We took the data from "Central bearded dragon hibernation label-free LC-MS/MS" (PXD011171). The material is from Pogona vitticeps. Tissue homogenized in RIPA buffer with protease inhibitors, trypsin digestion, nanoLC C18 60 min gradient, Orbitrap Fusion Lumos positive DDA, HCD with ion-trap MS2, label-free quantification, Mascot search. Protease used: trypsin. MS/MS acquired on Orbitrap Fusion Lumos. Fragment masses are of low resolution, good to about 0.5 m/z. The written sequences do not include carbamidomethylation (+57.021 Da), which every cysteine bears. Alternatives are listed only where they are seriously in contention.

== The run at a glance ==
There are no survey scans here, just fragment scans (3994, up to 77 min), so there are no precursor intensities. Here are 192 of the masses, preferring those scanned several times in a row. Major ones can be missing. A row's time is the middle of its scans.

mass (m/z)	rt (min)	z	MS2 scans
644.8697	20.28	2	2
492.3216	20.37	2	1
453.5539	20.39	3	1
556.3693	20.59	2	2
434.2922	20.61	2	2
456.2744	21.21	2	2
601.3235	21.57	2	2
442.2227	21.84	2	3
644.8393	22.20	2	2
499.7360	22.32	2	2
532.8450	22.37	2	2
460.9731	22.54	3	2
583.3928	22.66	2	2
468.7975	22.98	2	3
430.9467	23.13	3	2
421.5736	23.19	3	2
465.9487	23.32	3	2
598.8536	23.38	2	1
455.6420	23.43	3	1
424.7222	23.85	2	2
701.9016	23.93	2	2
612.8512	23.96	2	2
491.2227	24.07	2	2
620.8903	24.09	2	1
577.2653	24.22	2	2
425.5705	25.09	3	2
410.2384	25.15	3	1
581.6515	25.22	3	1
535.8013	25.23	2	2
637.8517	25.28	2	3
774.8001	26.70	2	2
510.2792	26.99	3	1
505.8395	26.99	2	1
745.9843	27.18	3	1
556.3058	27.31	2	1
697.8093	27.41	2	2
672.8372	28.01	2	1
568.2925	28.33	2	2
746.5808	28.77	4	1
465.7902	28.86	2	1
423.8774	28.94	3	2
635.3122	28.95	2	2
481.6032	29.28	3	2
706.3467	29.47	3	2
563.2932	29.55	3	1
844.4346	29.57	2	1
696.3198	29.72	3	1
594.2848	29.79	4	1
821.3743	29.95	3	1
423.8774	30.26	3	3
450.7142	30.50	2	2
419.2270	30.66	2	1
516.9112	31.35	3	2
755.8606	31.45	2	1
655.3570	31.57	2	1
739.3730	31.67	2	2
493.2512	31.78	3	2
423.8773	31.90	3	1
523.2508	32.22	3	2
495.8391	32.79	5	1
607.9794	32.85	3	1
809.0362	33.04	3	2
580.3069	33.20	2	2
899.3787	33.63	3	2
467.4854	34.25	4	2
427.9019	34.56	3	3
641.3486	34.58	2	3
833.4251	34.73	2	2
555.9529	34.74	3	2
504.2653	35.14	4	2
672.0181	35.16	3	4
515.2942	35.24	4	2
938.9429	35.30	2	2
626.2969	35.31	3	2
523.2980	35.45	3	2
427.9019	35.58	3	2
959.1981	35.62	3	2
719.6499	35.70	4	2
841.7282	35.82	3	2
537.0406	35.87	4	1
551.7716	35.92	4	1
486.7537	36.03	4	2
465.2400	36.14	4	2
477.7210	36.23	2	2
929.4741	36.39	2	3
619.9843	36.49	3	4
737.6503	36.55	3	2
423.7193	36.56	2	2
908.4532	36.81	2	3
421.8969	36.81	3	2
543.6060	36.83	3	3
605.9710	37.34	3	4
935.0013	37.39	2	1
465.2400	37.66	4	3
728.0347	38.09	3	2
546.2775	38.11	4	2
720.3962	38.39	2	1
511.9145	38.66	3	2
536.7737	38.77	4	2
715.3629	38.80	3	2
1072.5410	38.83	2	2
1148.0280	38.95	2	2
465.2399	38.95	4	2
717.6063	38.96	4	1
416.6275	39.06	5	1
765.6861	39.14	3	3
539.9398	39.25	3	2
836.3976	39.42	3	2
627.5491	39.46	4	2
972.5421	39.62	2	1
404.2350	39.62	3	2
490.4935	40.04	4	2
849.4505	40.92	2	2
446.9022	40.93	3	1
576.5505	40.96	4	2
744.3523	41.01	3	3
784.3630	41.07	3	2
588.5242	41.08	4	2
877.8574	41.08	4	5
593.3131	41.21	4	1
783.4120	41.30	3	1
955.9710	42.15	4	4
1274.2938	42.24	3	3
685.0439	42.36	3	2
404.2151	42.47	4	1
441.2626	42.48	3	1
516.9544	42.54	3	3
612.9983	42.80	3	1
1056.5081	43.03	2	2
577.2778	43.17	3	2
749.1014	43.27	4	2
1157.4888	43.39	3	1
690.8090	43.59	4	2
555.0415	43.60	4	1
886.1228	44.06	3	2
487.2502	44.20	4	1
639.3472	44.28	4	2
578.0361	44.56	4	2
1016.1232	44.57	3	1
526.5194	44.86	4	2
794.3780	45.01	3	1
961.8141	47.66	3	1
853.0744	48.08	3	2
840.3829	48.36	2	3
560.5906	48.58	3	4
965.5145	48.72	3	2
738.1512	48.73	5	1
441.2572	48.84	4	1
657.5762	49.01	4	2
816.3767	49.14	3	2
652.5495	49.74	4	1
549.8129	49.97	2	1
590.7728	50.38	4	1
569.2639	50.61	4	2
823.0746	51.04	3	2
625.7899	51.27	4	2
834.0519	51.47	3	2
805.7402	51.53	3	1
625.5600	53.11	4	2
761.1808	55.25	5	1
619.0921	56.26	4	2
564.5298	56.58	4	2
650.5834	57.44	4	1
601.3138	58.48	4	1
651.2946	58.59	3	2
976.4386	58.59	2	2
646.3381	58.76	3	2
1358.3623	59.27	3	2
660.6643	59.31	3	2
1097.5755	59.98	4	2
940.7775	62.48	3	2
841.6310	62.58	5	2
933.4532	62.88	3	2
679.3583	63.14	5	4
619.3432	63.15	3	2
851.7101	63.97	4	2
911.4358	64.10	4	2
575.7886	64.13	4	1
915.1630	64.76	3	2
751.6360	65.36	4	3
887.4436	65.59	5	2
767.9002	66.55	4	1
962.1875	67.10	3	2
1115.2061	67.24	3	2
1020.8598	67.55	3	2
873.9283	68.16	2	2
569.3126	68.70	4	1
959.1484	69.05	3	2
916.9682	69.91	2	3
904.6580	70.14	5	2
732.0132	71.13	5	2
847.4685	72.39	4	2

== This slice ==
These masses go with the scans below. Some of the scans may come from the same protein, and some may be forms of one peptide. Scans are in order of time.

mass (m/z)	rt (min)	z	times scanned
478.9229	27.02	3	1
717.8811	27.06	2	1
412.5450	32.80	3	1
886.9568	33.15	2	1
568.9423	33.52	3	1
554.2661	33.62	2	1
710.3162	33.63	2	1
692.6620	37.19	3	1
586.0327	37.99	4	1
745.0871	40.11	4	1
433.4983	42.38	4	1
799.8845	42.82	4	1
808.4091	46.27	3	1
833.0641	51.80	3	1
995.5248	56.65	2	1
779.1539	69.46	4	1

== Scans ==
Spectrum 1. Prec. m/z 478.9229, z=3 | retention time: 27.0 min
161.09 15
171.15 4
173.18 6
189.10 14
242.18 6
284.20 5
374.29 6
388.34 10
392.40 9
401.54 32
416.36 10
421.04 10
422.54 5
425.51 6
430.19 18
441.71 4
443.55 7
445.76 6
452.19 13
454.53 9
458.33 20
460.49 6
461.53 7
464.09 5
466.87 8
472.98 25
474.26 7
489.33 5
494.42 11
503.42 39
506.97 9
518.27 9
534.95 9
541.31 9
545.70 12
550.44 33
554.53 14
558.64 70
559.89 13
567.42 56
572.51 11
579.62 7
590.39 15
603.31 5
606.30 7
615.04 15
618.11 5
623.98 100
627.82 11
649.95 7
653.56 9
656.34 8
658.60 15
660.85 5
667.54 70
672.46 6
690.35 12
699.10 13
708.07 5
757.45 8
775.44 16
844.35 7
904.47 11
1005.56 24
Proposed peptide: TSIQTEGKTDRAK
Probability correct: 0.99
Source protein: Catenin alpha-3 isoform X1 (CTNNA3, A0ABM5G0V6)
Ions assigned: 161.09 a2; 171.15 b2-H2O; 189.10 b2; 284.20 b3-H2O; 374.29 y3; 388.34 y7^2+; 416.36 y11^3+; 430.19 b4; 472.98 precursor-H2O^3+; 489.33 y4; 494.42 y9-H2O^2+; 503.42 y9^2+; 567.42 y10^2+; 590.39 y5; 615.04 y11-H2O^2+; 623.98 y11^2+; 667.54 y12^2+; 757.45 y7-H2O; 775.44 y7; 904.47 y8; 1005.56 y9

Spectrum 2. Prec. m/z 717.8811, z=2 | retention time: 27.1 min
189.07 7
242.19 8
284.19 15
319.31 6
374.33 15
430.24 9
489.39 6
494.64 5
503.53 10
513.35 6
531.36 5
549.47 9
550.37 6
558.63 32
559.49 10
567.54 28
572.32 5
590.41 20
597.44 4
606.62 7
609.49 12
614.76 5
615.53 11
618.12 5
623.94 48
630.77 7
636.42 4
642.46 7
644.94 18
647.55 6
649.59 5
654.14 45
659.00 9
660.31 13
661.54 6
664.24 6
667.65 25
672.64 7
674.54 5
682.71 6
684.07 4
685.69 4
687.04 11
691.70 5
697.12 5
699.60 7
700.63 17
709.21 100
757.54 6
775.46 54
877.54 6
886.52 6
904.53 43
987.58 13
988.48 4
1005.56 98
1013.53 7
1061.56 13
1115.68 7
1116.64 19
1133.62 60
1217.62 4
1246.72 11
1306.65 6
Same neutral mass as scan 1, at another charge and at about the same time. Recurring here: that scan's y5, y7, y8, y9, y9^2+, y10^2+, y11^2+ and y12^2+.
Proposed peptide: TSIQTEGKTDRAK
Probability correct: 0.99
Source protein: Catenin alpha-3 isoform X1 (CTNNA3, A0ABM5G0V6)
Ions assigned: 189.07 b2; 284.19 b3-H2O; 374.33 y3; 430.24 b4; 489.39 y4; 503.53 y9^2+; 513.35 b5-H2O; 531.36 b5; 567.54 y10^2+; 572.32 y5-H2O; 590.41 y5; 609.49 b11^2+; 623.94 y11^2+; 642.46 b6-H2O; 644.94 b12^2+; 660.31 b6; 667.65 y12^2+; 709.21 precursor-H2O^2+; 757.54 y7-H2O; 775.46 y7; 886.52 y8-H2O; 904.53 y8; 987.58 y9-H2O; 1005.56 y9; 1061.56 b10; 1115.68 y10-H2O; 1116.64 y10-NH3; 1133.62 y10; 1217.62 b11; 1246.72 y11

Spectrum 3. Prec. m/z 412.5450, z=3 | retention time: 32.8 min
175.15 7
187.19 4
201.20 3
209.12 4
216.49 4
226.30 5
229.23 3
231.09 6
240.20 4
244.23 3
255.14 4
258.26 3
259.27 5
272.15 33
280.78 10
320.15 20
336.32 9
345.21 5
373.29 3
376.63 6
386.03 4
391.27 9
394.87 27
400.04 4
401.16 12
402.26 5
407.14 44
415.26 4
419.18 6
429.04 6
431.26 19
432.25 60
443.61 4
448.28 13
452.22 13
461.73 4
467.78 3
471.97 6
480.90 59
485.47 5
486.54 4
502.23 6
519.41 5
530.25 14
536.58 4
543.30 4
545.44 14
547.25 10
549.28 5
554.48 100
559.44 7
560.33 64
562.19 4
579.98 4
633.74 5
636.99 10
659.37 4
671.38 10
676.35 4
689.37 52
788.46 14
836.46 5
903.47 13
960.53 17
Proposed peptide: KFGDVEKCPR
Probability correct: 0.99
Source protein: Cysteine and glycine-rich protein 3 (CSRP3, A0A6J0SQ70)
Ions assigned: 175.15 y1; 255.14 y2-NH3; 272.15 y2; 280.78 y4^2+; 336.32 y5-H2O^2+; 345.21 y5^2+; 394.87 y6^2+; 431.26 b4-NH3; 432.25 y3; 448.28 b4; 452.22 y7^2+; 480.90 y8^2+; 530.25 b5-NH3; 543.30 y4-NH3; 545.44 y9-H2O^2+; 547.25 b5; 554.48 y9^2+; 560.33 y4; 659.37 b6-NH3; 671.38 y5-H2O; 676.35 b6; 689.37 y5; 788.46 y6; 903.47 y7; 960.53 y8

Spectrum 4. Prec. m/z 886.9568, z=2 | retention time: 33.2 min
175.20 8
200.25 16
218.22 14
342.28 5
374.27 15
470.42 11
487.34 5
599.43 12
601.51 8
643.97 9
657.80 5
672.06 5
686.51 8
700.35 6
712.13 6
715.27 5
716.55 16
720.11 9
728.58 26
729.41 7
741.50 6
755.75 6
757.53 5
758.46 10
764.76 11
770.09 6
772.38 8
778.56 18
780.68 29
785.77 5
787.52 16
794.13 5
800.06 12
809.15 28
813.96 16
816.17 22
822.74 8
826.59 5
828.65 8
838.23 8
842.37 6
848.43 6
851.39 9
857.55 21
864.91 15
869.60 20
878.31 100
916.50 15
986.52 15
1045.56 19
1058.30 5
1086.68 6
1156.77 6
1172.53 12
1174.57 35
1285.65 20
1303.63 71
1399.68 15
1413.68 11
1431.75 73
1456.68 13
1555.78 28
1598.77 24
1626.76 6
Proposed peptide: AAAKKEEEEGENLGVAK
Probability correct: 0.99
Source protein: Scaffold attachment factor B1-like isoform X1 (LOC110079251, A0A6J0TMR0)
Ions assigned: 200.25 y2-H2O; 218.22 y2; 342.28 b4; 374.27 y4; 470.42 b5; 487.34 y5; 599.43 b6; 601.51 y6; 716.55 y13^2+; 778.56 b15^2+; 780.68 y14^2+; 787.52 y8; 813.96 b16^2+; 816.17 y15^2+; 851.39 y16^2+; 857.55 b8; 878.31 precursor-H2O^2+; 916.50 y9; 986.52 b9; 1045.56 y10; 1172.53 b11; 1174.57 y11; 1285.65 y12-H2O; 1303.63 y12; 1399.68 b13; 1413.68 y13-H2O; 1431.75 y13; 1456.68 b14; 1555.78 b15; 1626.76 b16

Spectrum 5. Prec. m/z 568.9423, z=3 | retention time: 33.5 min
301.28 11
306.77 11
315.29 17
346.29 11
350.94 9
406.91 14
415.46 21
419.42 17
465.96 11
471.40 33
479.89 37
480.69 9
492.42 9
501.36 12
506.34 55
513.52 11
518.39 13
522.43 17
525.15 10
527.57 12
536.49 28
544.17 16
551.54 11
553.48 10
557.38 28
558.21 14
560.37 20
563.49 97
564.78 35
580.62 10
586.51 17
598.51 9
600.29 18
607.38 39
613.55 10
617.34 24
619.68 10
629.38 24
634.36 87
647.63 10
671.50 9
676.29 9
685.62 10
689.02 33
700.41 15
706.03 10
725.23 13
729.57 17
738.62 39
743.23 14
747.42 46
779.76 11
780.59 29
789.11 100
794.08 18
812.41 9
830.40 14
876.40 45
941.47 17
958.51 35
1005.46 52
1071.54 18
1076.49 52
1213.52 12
Proposed peptide: KTVYHAEEIQCNGR
Probability correct: 0.99
Source protein: Cysteine and glycine-rich protein 3 (CSRP3, A0A6J0SQ70)
Ions assigned: 301.28 a3; 315.29 b5^2+; 346.29 y3; 350.94 b6^2+; 415.46 b7^2+; 479.89 b8^2+; 506.34 y4; 536.49 b9^2+; 600.29 b10^2+; 607.38 y10^2+; 629.38 b5; 634.36 y5; 671.50 b11-H2O^2+; 689.02 y11^2+; 700.41 b6; 738.62 y12^2+; 747.42 y6; 789.11 y13^2+; 876.40 y7; 958.51 b8; 1005.46 y8; 1071.54 b9; 1076.49 y9; 1213.52 y10

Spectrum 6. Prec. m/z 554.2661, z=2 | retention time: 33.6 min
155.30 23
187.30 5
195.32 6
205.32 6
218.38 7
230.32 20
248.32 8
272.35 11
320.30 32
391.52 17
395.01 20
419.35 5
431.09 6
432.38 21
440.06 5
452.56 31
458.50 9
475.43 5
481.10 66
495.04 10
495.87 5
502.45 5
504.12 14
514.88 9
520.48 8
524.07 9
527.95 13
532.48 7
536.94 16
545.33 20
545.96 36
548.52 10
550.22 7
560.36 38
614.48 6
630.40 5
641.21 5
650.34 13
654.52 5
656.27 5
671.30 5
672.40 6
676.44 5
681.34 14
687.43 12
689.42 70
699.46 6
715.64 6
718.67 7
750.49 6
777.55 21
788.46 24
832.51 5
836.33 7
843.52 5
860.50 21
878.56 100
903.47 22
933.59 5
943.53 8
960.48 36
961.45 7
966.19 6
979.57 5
Relative to scan 3, the neutral mass is about 128.10 Da lighter. Shared peaks include that scan's y4, y5, y6, y6^2+, y7, y7^2+, y8 and y8^2+. Shifted by that mass: that scan's b4 to 320.30 (b3 here), b5 to 419.35 (b4 here).
Proposed peptide: FGDVEKCPR
Probability correct: 0.99
Source protein: Cysteine and glycine-rich protein 3 (CSRP3, A0A6J0SQ70)
Ions assigned: 187.30 b2-H2O; 272.35 y2; 320.30 b3; 395.01 y6^2+; 419.35 b4; 432.38 y3; 452.56 y7^2+; 481.10 y8^2+; 545.33 precursor-H2O^2+; 560.36 y4; 671.30 y5-H2O; 672.40 y5-NH3; 676.44 b6; 689.42 y5; 788.46 y6; 836.33 b7; 903.47 y7; 933.59 b8; 943.53 y8-NH3; 960.48 y8; 961.45 y8 13C

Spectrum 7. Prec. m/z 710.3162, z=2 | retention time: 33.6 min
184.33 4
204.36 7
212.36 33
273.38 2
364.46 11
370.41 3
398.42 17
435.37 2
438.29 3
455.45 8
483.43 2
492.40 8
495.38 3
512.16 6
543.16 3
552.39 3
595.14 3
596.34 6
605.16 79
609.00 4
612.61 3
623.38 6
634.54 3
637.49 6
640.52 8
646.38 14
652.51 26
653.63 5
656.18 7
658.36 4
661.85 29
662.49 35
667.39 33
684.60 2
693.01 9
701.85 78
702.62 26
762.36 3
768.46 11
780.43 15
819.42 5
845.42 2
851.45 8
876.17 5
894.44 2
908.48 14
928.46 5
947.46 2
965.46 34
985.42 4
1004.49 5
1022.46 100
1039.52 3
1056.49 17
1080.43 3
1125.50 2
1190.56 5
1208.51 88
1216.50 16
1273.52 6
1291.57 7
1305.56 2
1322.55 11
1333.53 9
Proposed peptide: PNWGGGAKCGACGK
Probability correct: 0.99
Source protein: Cysteine and glycine-rich protein 3 (CSRP3, A0A6J0SQ70)
Ions assigned: 184.33 a2; 204.36 y2; 212.36 b2; 364.46 y3; 370.41 a3; 398.42 b3; 435.37 y4; 438.29 b4-NH3; 455.45 b4; 483.43 y10^2+; 492.40 y5; 495.38 b5-NH3; 552.39 b6-NH3; 605.16 y12^2+; 623.38 b7-NH3; 640.52 b7; 652.51 y6; 653.63 y6 13C; 661.85 y13^2+; 762.36 y7-H2O; 768.46 b8; 780.43 y7; 851.45 y8; 908.48 y9; 928.46 b9; 947.46 y10-H2O; 965.46 y10; 985.42 b10; 1004.49 y11-H2O; 1022.46 y11; 1039.52 b11-NH3; 1056.49 b11; 1190.56 y12-H2O; 1208.51 y12; 1216.50 b12; 1273.52 b13; 1305.56 y13-NH3; 1322.55 y13

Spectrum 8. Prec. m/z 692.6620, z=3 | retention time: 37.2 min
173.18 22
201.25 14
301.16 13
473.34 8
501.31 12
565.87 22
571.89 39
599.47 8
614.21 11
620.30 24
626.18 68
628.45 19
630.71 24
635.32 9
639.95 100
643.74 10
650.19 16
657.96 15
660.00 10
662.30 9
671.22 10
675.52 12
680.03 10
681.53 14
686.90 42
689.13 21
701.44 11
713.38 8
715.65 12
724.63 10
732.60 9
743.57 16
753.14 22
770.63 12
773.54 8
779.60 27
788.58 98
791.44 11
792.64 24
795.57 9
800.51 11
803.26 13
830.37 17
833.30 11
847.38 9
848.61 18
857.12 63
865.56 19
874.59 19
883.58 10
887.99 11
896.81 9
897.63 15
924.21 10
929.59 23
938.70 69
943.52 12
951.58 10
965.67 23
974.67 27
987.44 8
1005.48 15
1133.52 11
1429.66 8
Proposed peptide: TVYHAEEIQCNGRSFHK
Probability correct: 0.99
Source protein: Cysteine and glycine-rich protein 3 (CSRP3, A0A6J0SQ70)
Ions assigned: 173.18 a2; 201.25 b2; 501.31 b4; 571.89 y14^3+; 626.18 y15^3+; 686.90 precursor-H2O^3+; 701.44 b6; 713.38 y6-H2O; 753.14 y12^2+; 788.58 y13^2+; 830.37 b7; 857.12 y14^2+; 887.99 b15-H2O^2+; 896.81 b15^2+; 929.59 y15-H2O^2+; 938.70 y15^2+; 943.52 b8; 965.67 b16^2+; 1005.48 y8; 1133.52 y9

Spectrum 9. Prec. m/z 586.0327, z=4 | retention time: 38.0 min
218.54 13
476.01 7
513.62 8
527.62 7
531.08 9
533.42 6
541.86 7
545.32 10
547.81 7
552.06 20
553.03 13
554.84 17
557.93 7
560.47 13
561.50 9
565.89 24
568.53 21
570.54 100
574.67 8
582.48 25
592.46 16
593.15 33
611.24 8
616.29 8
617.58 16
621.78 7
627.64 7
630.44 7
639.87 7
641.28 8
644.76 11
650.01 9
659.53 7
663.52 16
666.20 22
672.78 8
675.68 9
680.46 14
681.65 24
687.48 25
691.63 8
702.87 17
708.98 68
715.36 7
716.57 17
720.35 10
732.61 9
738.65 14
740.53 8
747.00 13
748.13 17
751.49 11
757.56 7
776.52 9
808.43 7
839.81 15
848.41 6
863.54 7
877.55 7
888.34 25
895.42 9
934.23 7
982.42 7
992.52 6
Proposed peptide: unassigned

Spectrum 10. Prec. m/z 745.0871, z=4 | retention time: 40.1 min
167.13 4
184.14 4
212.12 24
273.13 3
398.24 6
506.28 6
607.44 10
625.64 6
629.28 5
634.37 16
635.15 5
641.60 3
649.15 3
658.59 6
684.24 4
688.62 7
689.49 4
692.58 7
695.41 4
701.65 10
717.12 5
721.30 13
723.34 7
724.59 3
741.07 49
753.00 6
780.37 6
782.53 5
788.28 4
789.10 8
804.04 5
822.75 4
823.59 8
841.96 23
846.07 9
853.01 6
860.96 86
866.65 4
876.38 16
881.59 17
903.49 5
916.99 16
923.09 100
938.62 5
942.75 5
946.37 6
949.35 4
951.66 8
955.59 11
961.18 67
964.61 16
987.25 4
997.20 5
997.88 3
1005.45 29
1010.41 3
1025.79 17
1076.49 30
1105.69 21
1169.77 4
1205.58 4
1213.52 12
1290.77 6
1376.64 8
Against scan 5, the neutral mass is about 1272.51 Da heavier. Recurring here: that scan's y4, y5, y7, y8, y9, y10, y10^2+ and y13^2+. Shifted by that mass, divided by the ion's charge: scan 5's b5^2+ to 951.66 (b18^2+ here).
Proposed peptide: PNWGGGAKCGACGKTVYHAEEIQCNGR
Probability correct: 0.99
Source protein: Cysteine and glycine-rich protein 3 (CSRP3, A0A6J0SQ70)
Ions assigned: 184.14 a2; 212.12 b2; 398.24 b3; 506.28 y4; 607.44 y10^2+; 634.37 y5; 701.65 b14^2+ or b20^3+; 789.10 y13^2+; 841.96 y23^3+; 853.01 y14^2+; 860.96 y24^3+; 876.38 y7; 881.59 y15^2+; 923.09 y25^3+; 951.66 b18^2+; 961.18 y16^2+ or y26^3+; 997.20 y17^2+; 1005.45 y8; 1025.79 y18^2+; 1076.49 y9; 1105.69 y19^2+; 1169.77 y20^2+; 1213.52 y10; 1290.77 y24^2+; 1376.64 y11

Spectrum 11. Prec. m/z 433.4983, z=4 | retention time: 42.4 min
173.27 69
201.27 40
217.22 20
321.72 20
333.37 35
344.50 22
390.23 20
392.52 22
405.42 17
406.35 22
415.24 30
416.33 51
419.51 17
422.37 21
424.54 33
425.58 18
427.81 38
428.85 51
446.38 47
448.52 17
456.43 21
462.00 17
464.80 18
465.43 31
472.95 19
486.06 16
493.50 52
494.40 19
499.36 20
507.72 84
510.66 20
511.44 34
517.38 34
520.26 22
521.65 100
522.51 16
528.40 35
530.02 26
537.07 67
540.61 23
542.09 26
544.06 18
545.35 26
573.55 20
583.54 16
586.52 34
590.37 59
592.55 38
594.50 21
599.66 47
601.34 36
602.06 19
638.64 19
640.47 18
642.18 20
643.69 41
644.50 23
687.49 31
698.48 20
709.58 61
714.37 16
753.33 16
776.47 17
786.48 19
Proposed peptide: TVIMDKSKGEPVISVK
Probability correct: 0.99
Source protein: Scaffold attachment factor B1-like isoform X1 (LOC110079251, A0A6J0TMR0)
Ions assigned: 173.27 a2; 201.27 b2; 333.37 y3; 415.24 y8^2+; 446.38 y4; 511.44 y14^3+; 545.35 y5 or b10^2+; 586.52 y11^2+; 643.69 b12^2+; 709.58 y13^2+

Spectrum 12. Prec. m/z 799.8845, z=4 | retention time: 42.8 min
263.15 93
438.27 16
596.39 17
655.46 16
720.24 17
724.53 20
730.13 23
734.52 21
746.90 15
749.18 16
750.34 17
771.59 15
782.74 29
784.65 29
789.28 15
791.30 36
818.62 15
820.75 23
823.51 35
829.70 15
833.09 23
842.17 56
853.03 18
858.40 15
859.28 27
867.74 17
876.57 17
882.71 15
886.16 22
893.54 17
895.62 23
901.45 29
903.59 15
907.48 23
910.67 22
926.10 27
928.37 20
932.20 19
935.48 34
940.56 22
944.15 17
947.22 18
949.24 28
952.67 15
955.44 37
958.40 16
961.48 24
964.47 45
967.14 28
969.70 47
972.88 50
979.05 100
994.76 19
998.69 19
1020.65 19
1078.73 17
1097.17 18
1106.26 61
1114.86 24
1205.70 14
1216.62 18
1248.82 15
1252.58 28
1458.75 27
Proposed peptide: SKVVGSRDNGTDELHSPSATGDKPPQDSAPF
Probability correct: 0.90
Source protein: Tumor protein D54 isoform X9 (TPD52L2, A0A6J0V579)
Ions assigned: 263.15 y2; 730.13 b14^2+; 833.09 b16-H2O^2+; 842.17 b16^2+; 858.40 y8; 955.44 b28^3+; 969.70 b19^2+; 979.05 b29^3+; 994.76 y29^3+; 1097.17 b22-H2O^2+; 1106.26 b22^2+; 1216.62 b12; 1458.75 b14

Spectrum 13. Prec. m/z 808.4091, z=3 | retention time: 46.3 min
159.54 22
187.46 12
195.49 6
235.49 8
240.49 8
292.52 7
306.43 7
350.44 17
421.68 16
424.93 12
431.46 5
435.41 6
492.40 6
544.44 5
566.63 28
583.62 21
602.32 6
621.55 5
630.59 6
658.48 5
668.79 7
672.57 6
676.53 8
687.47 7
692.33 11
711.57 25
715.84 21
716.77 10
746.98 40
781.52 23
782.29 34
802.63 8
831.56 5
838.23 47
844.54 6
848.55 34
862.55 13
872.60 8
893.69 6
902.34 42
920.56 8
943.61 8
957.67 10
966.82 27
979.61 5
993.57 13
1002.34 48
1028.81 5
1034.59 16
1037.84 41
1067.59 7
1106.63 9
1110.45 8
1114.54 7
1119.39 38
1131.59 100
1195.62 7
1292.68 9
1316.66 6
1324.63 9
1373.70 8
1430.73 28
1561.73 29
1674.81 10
Proposed peptide: SVYAAEKIMGGGKPWHKTCFR
Probability correct: 0.99
Source protein: Cysteine and glycine-rich protein 3 (CSRP3, A0A6J0SQ70)
Ions assigned: 292.52 y4^2+; 350.44 b3; 424.93 y6^2+; 492.40 b5; 566.63 y8^2+; 621.55 b6; 630.59 y9^2+; 668.79 y17^3+; 687.47 y11^2+; 692.33 y18^3+; 711.57 y5; 715.84 y12^2+; 781.52 y13^2+; 802.63 precursor-H2O^3+; 831.56 y6-NH3; 838.23 y14^2+; 844.54 b8-H2O; 848.55 y6; 862.55 b8; 902.34 y15^2+; 957.67 y16-H2O^2+; 966.82 y16^2+; 993.57 b9; 1002.34 y17^2+; 1028.81 y18-H2O^2+; 1034.59 y7; 1037.84 y18^2+; 1114.54 y8-NH3; 1119.39 y19^2+; 1131.59 y8; 1292.68 b13; 1316.66 y10; 1373.70 y11; 1430.73 y12; 1561.73 y13; 1674.81 y14

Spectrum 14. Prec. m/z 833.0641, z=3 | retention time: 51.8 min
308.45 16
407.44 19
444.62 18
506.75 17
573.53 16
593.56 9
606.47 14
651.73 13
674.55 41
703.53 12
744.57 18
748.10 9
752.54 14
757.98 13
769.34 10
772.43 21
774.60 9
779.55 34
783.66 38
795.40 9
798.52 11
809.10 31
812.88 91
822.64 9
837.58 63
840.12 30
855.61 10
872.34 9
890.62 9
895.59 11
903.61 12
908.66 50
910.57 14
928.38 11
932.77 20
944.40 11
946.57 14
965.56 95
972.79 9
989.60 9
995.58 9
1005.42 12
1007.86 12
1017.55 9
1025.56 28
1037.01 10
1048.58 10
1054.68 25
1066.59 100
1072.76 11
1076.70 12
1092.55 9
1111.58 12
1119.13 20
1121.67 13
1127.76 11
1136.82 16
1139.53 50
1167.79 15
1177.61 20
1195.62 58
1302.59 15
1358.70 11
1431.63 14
Proposed peptide: VAHVVSGEMDNYETGAYTEGVLR
Probability correct: 0.99
Source protein: Catenin alpha-3 isoform X1 (CTNNA3, A0ABM5G0V6)
Ions assigned: 308.45 b3; 407.44 b4; 444.62 y4; 573.53 y5; 593.56 b6; 674.55 y6; 757.98 b14-H2O^2+; 779.55 b8; 795.40 b15^2+; 837.58 y7; 890.62 y8-H2O; 903.61 b17-H2O^2+; 908.66 y8; 910.57 b9; 965.56 y9; 1025.56 b10; 1066.59 y10; 1121.67 b11-H2O; 1139.53 b11; 1195.62 y11; 1302.59 b12; 1358.70 y12; 1431.63 b13

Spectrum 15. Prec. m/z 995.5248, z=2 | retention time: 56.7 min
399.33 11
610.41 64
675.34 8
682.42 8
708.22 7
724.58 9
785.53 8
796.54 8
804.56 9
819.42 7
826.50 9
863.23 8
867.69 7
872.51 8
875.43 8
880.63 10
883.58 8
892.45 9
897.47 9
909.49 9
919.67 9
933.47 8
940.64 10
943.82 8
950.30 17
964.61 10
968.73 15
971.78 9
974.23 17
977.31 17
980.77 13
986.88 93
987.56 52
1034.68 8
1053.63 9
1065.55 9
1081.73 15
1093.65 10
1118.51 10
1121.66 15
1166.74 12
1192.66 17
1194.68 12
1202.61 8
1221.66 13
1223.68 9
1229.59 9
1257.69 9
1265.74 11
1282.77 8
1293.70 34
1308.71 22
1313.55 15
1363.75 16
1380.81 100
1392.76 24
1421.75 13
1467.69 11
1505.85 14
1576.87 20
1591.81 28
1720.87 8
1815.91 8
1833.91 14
Proposed peptide: RLEGIISGAALLADSSCTR
Probability correct: 0.99
Source protein: Catenin alpha-3 isoform X1 (CTNNA3, A0ABM5G0V6)
Ions assigned: 399.33 b3; 610.41 y5; 682.42 b6; 708.22 y6-NH3; 796.54 y16^2+ or y7; 826.50 b8; 880.63 b9-NH3; 892.45 y8-NH3; 897.47 b9; 909.49 y8; 940.64 a10; 968.73 b10; 986.88 precursor-H2O^2+; 1081.73 b11; 1093.65 y10; 1166.74 a12; 1194.68 b12; 1221.66 y12; 1265.74 b13; 1308.71 y13; 1363.75 b14-NH3; 1380.81 b14; 1421.75 y14; 1591.81 y16; 1720.87 y17; 1833.91 y18

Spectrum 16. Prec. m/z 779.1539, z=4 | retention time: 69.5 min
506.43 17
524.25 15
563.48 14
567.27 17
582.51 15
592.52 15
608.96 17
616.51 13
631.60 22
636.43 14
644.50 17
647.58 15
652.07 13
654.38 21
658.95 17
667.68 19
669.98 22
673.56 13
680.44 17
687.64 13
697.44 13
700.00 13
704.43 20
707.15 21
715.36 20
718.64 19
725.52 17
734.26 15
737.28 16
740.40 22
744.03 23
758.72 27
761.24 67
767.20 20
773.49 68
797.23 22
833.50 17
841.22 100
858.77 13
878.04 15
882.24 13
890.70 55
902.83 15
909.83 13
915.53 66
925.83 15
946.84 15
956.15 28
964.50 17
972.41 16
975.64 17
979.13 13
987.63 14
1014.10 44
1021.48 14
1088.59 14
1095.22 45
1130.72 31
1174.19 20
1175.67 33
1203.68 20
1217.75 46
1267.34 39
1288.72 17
Proposed peptide: VASLPLVSSAYDMVSAAYISTKESHPYVK
Probability correct: 0.99
Source protein: Perilipin (LOC110079272, A0A6J0TNK6)
Ions assigned: 506.43 y4; 563.48 b6-H2O; 680.44 b7; 761.24 b15^2+; 841.22 y15^2+; 890.70 y16^2+; 915.53 y25^3+; 956.15 y17^2+; 987.63 y8; 1088.59 y9 or b11; 1095.22 y19^2+; 1130.72 y20^2+; 1174.19 y21^2+; 1175.67 y10; 1203.68 b12; 1217.75 y22^2+; 1267.34 y23^2+; 1288.72 y11

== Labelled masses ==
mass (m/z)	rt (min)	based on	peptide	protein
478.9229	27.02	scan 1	TSIQTEGKTDRAK	CTNNA3
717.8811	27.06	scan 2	TSIQTEGKTDRAK	CTNNA3
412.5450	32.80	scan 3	KFGDVEKCPR	CSRP3
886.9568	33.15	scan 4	AAAKKEEEEGENLGVAK	Scaffold attachment factor B1-like isoform X1 (A0A6J0TMR0)
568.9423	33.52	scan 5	KTVYHAEEIQCNGR	CSRP3
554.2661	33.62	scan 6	FGDVEKCPR	CSRP3
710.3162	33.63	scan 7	PNWGGGAKCGACGK	CSRP3
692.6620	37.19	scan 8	TVYHAEEIQCNGRSFHK	CSRP3
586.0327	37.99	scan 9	no label	-
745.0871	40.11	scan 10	PNWGGGAKCGACGKTVYHAEEIQCNGR	CSRP3
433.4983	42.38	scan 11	TVIMDKSKGEPVISVK	Scaffold attachment factor B1-like isoform X1 (A0A6J0TMR0)
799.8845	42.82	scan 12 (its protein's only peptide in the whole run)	SKVVGSRDNGTDELHSPSATGDKPPQDSAPF	TPD52L2 (rests on one peptide)
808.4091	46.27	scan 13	SVYAAEKIMGGGKPWHKTCFR	CSRP3
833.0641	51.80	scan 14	VAHVVSGEMDNYETGAYTEGVLR	CTNNA3
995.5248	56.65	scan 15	RLEGIISGAALLADSSCTR	CTNNA3
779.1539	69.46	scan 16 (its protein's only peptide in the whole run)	VASLPLVSSAYDMVSAAYISTKESHPYVK	Perilipin (A0A6J0TNK6) (rests on one peptide)

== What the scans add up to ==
- Scans 1, 2, 14 and 15: 3 peptides of Catenin alpha-3 isoform X1 (CTNNA3, A0ABM5G0V6). These scans cover residues 304-322, 548-570 and 650-662 of its 896 residues.
- Scans 3, 5, 6, 7, 8, 10 and 13: 7 peptides of Cysteine and glycine-rich protein 3 (CSRP3, A0A6J0SQ70). These scans cover residues 2-32, 114-123 and 127-147 of its 194 residues.
- Scans 4 and 11: 2 peptides of Scaffold attachment factor B1-like isoform X1 (LOC110079251, A0A6J0TMR0). These scans cover residues 340-356 and 619-634 of its 967 residues.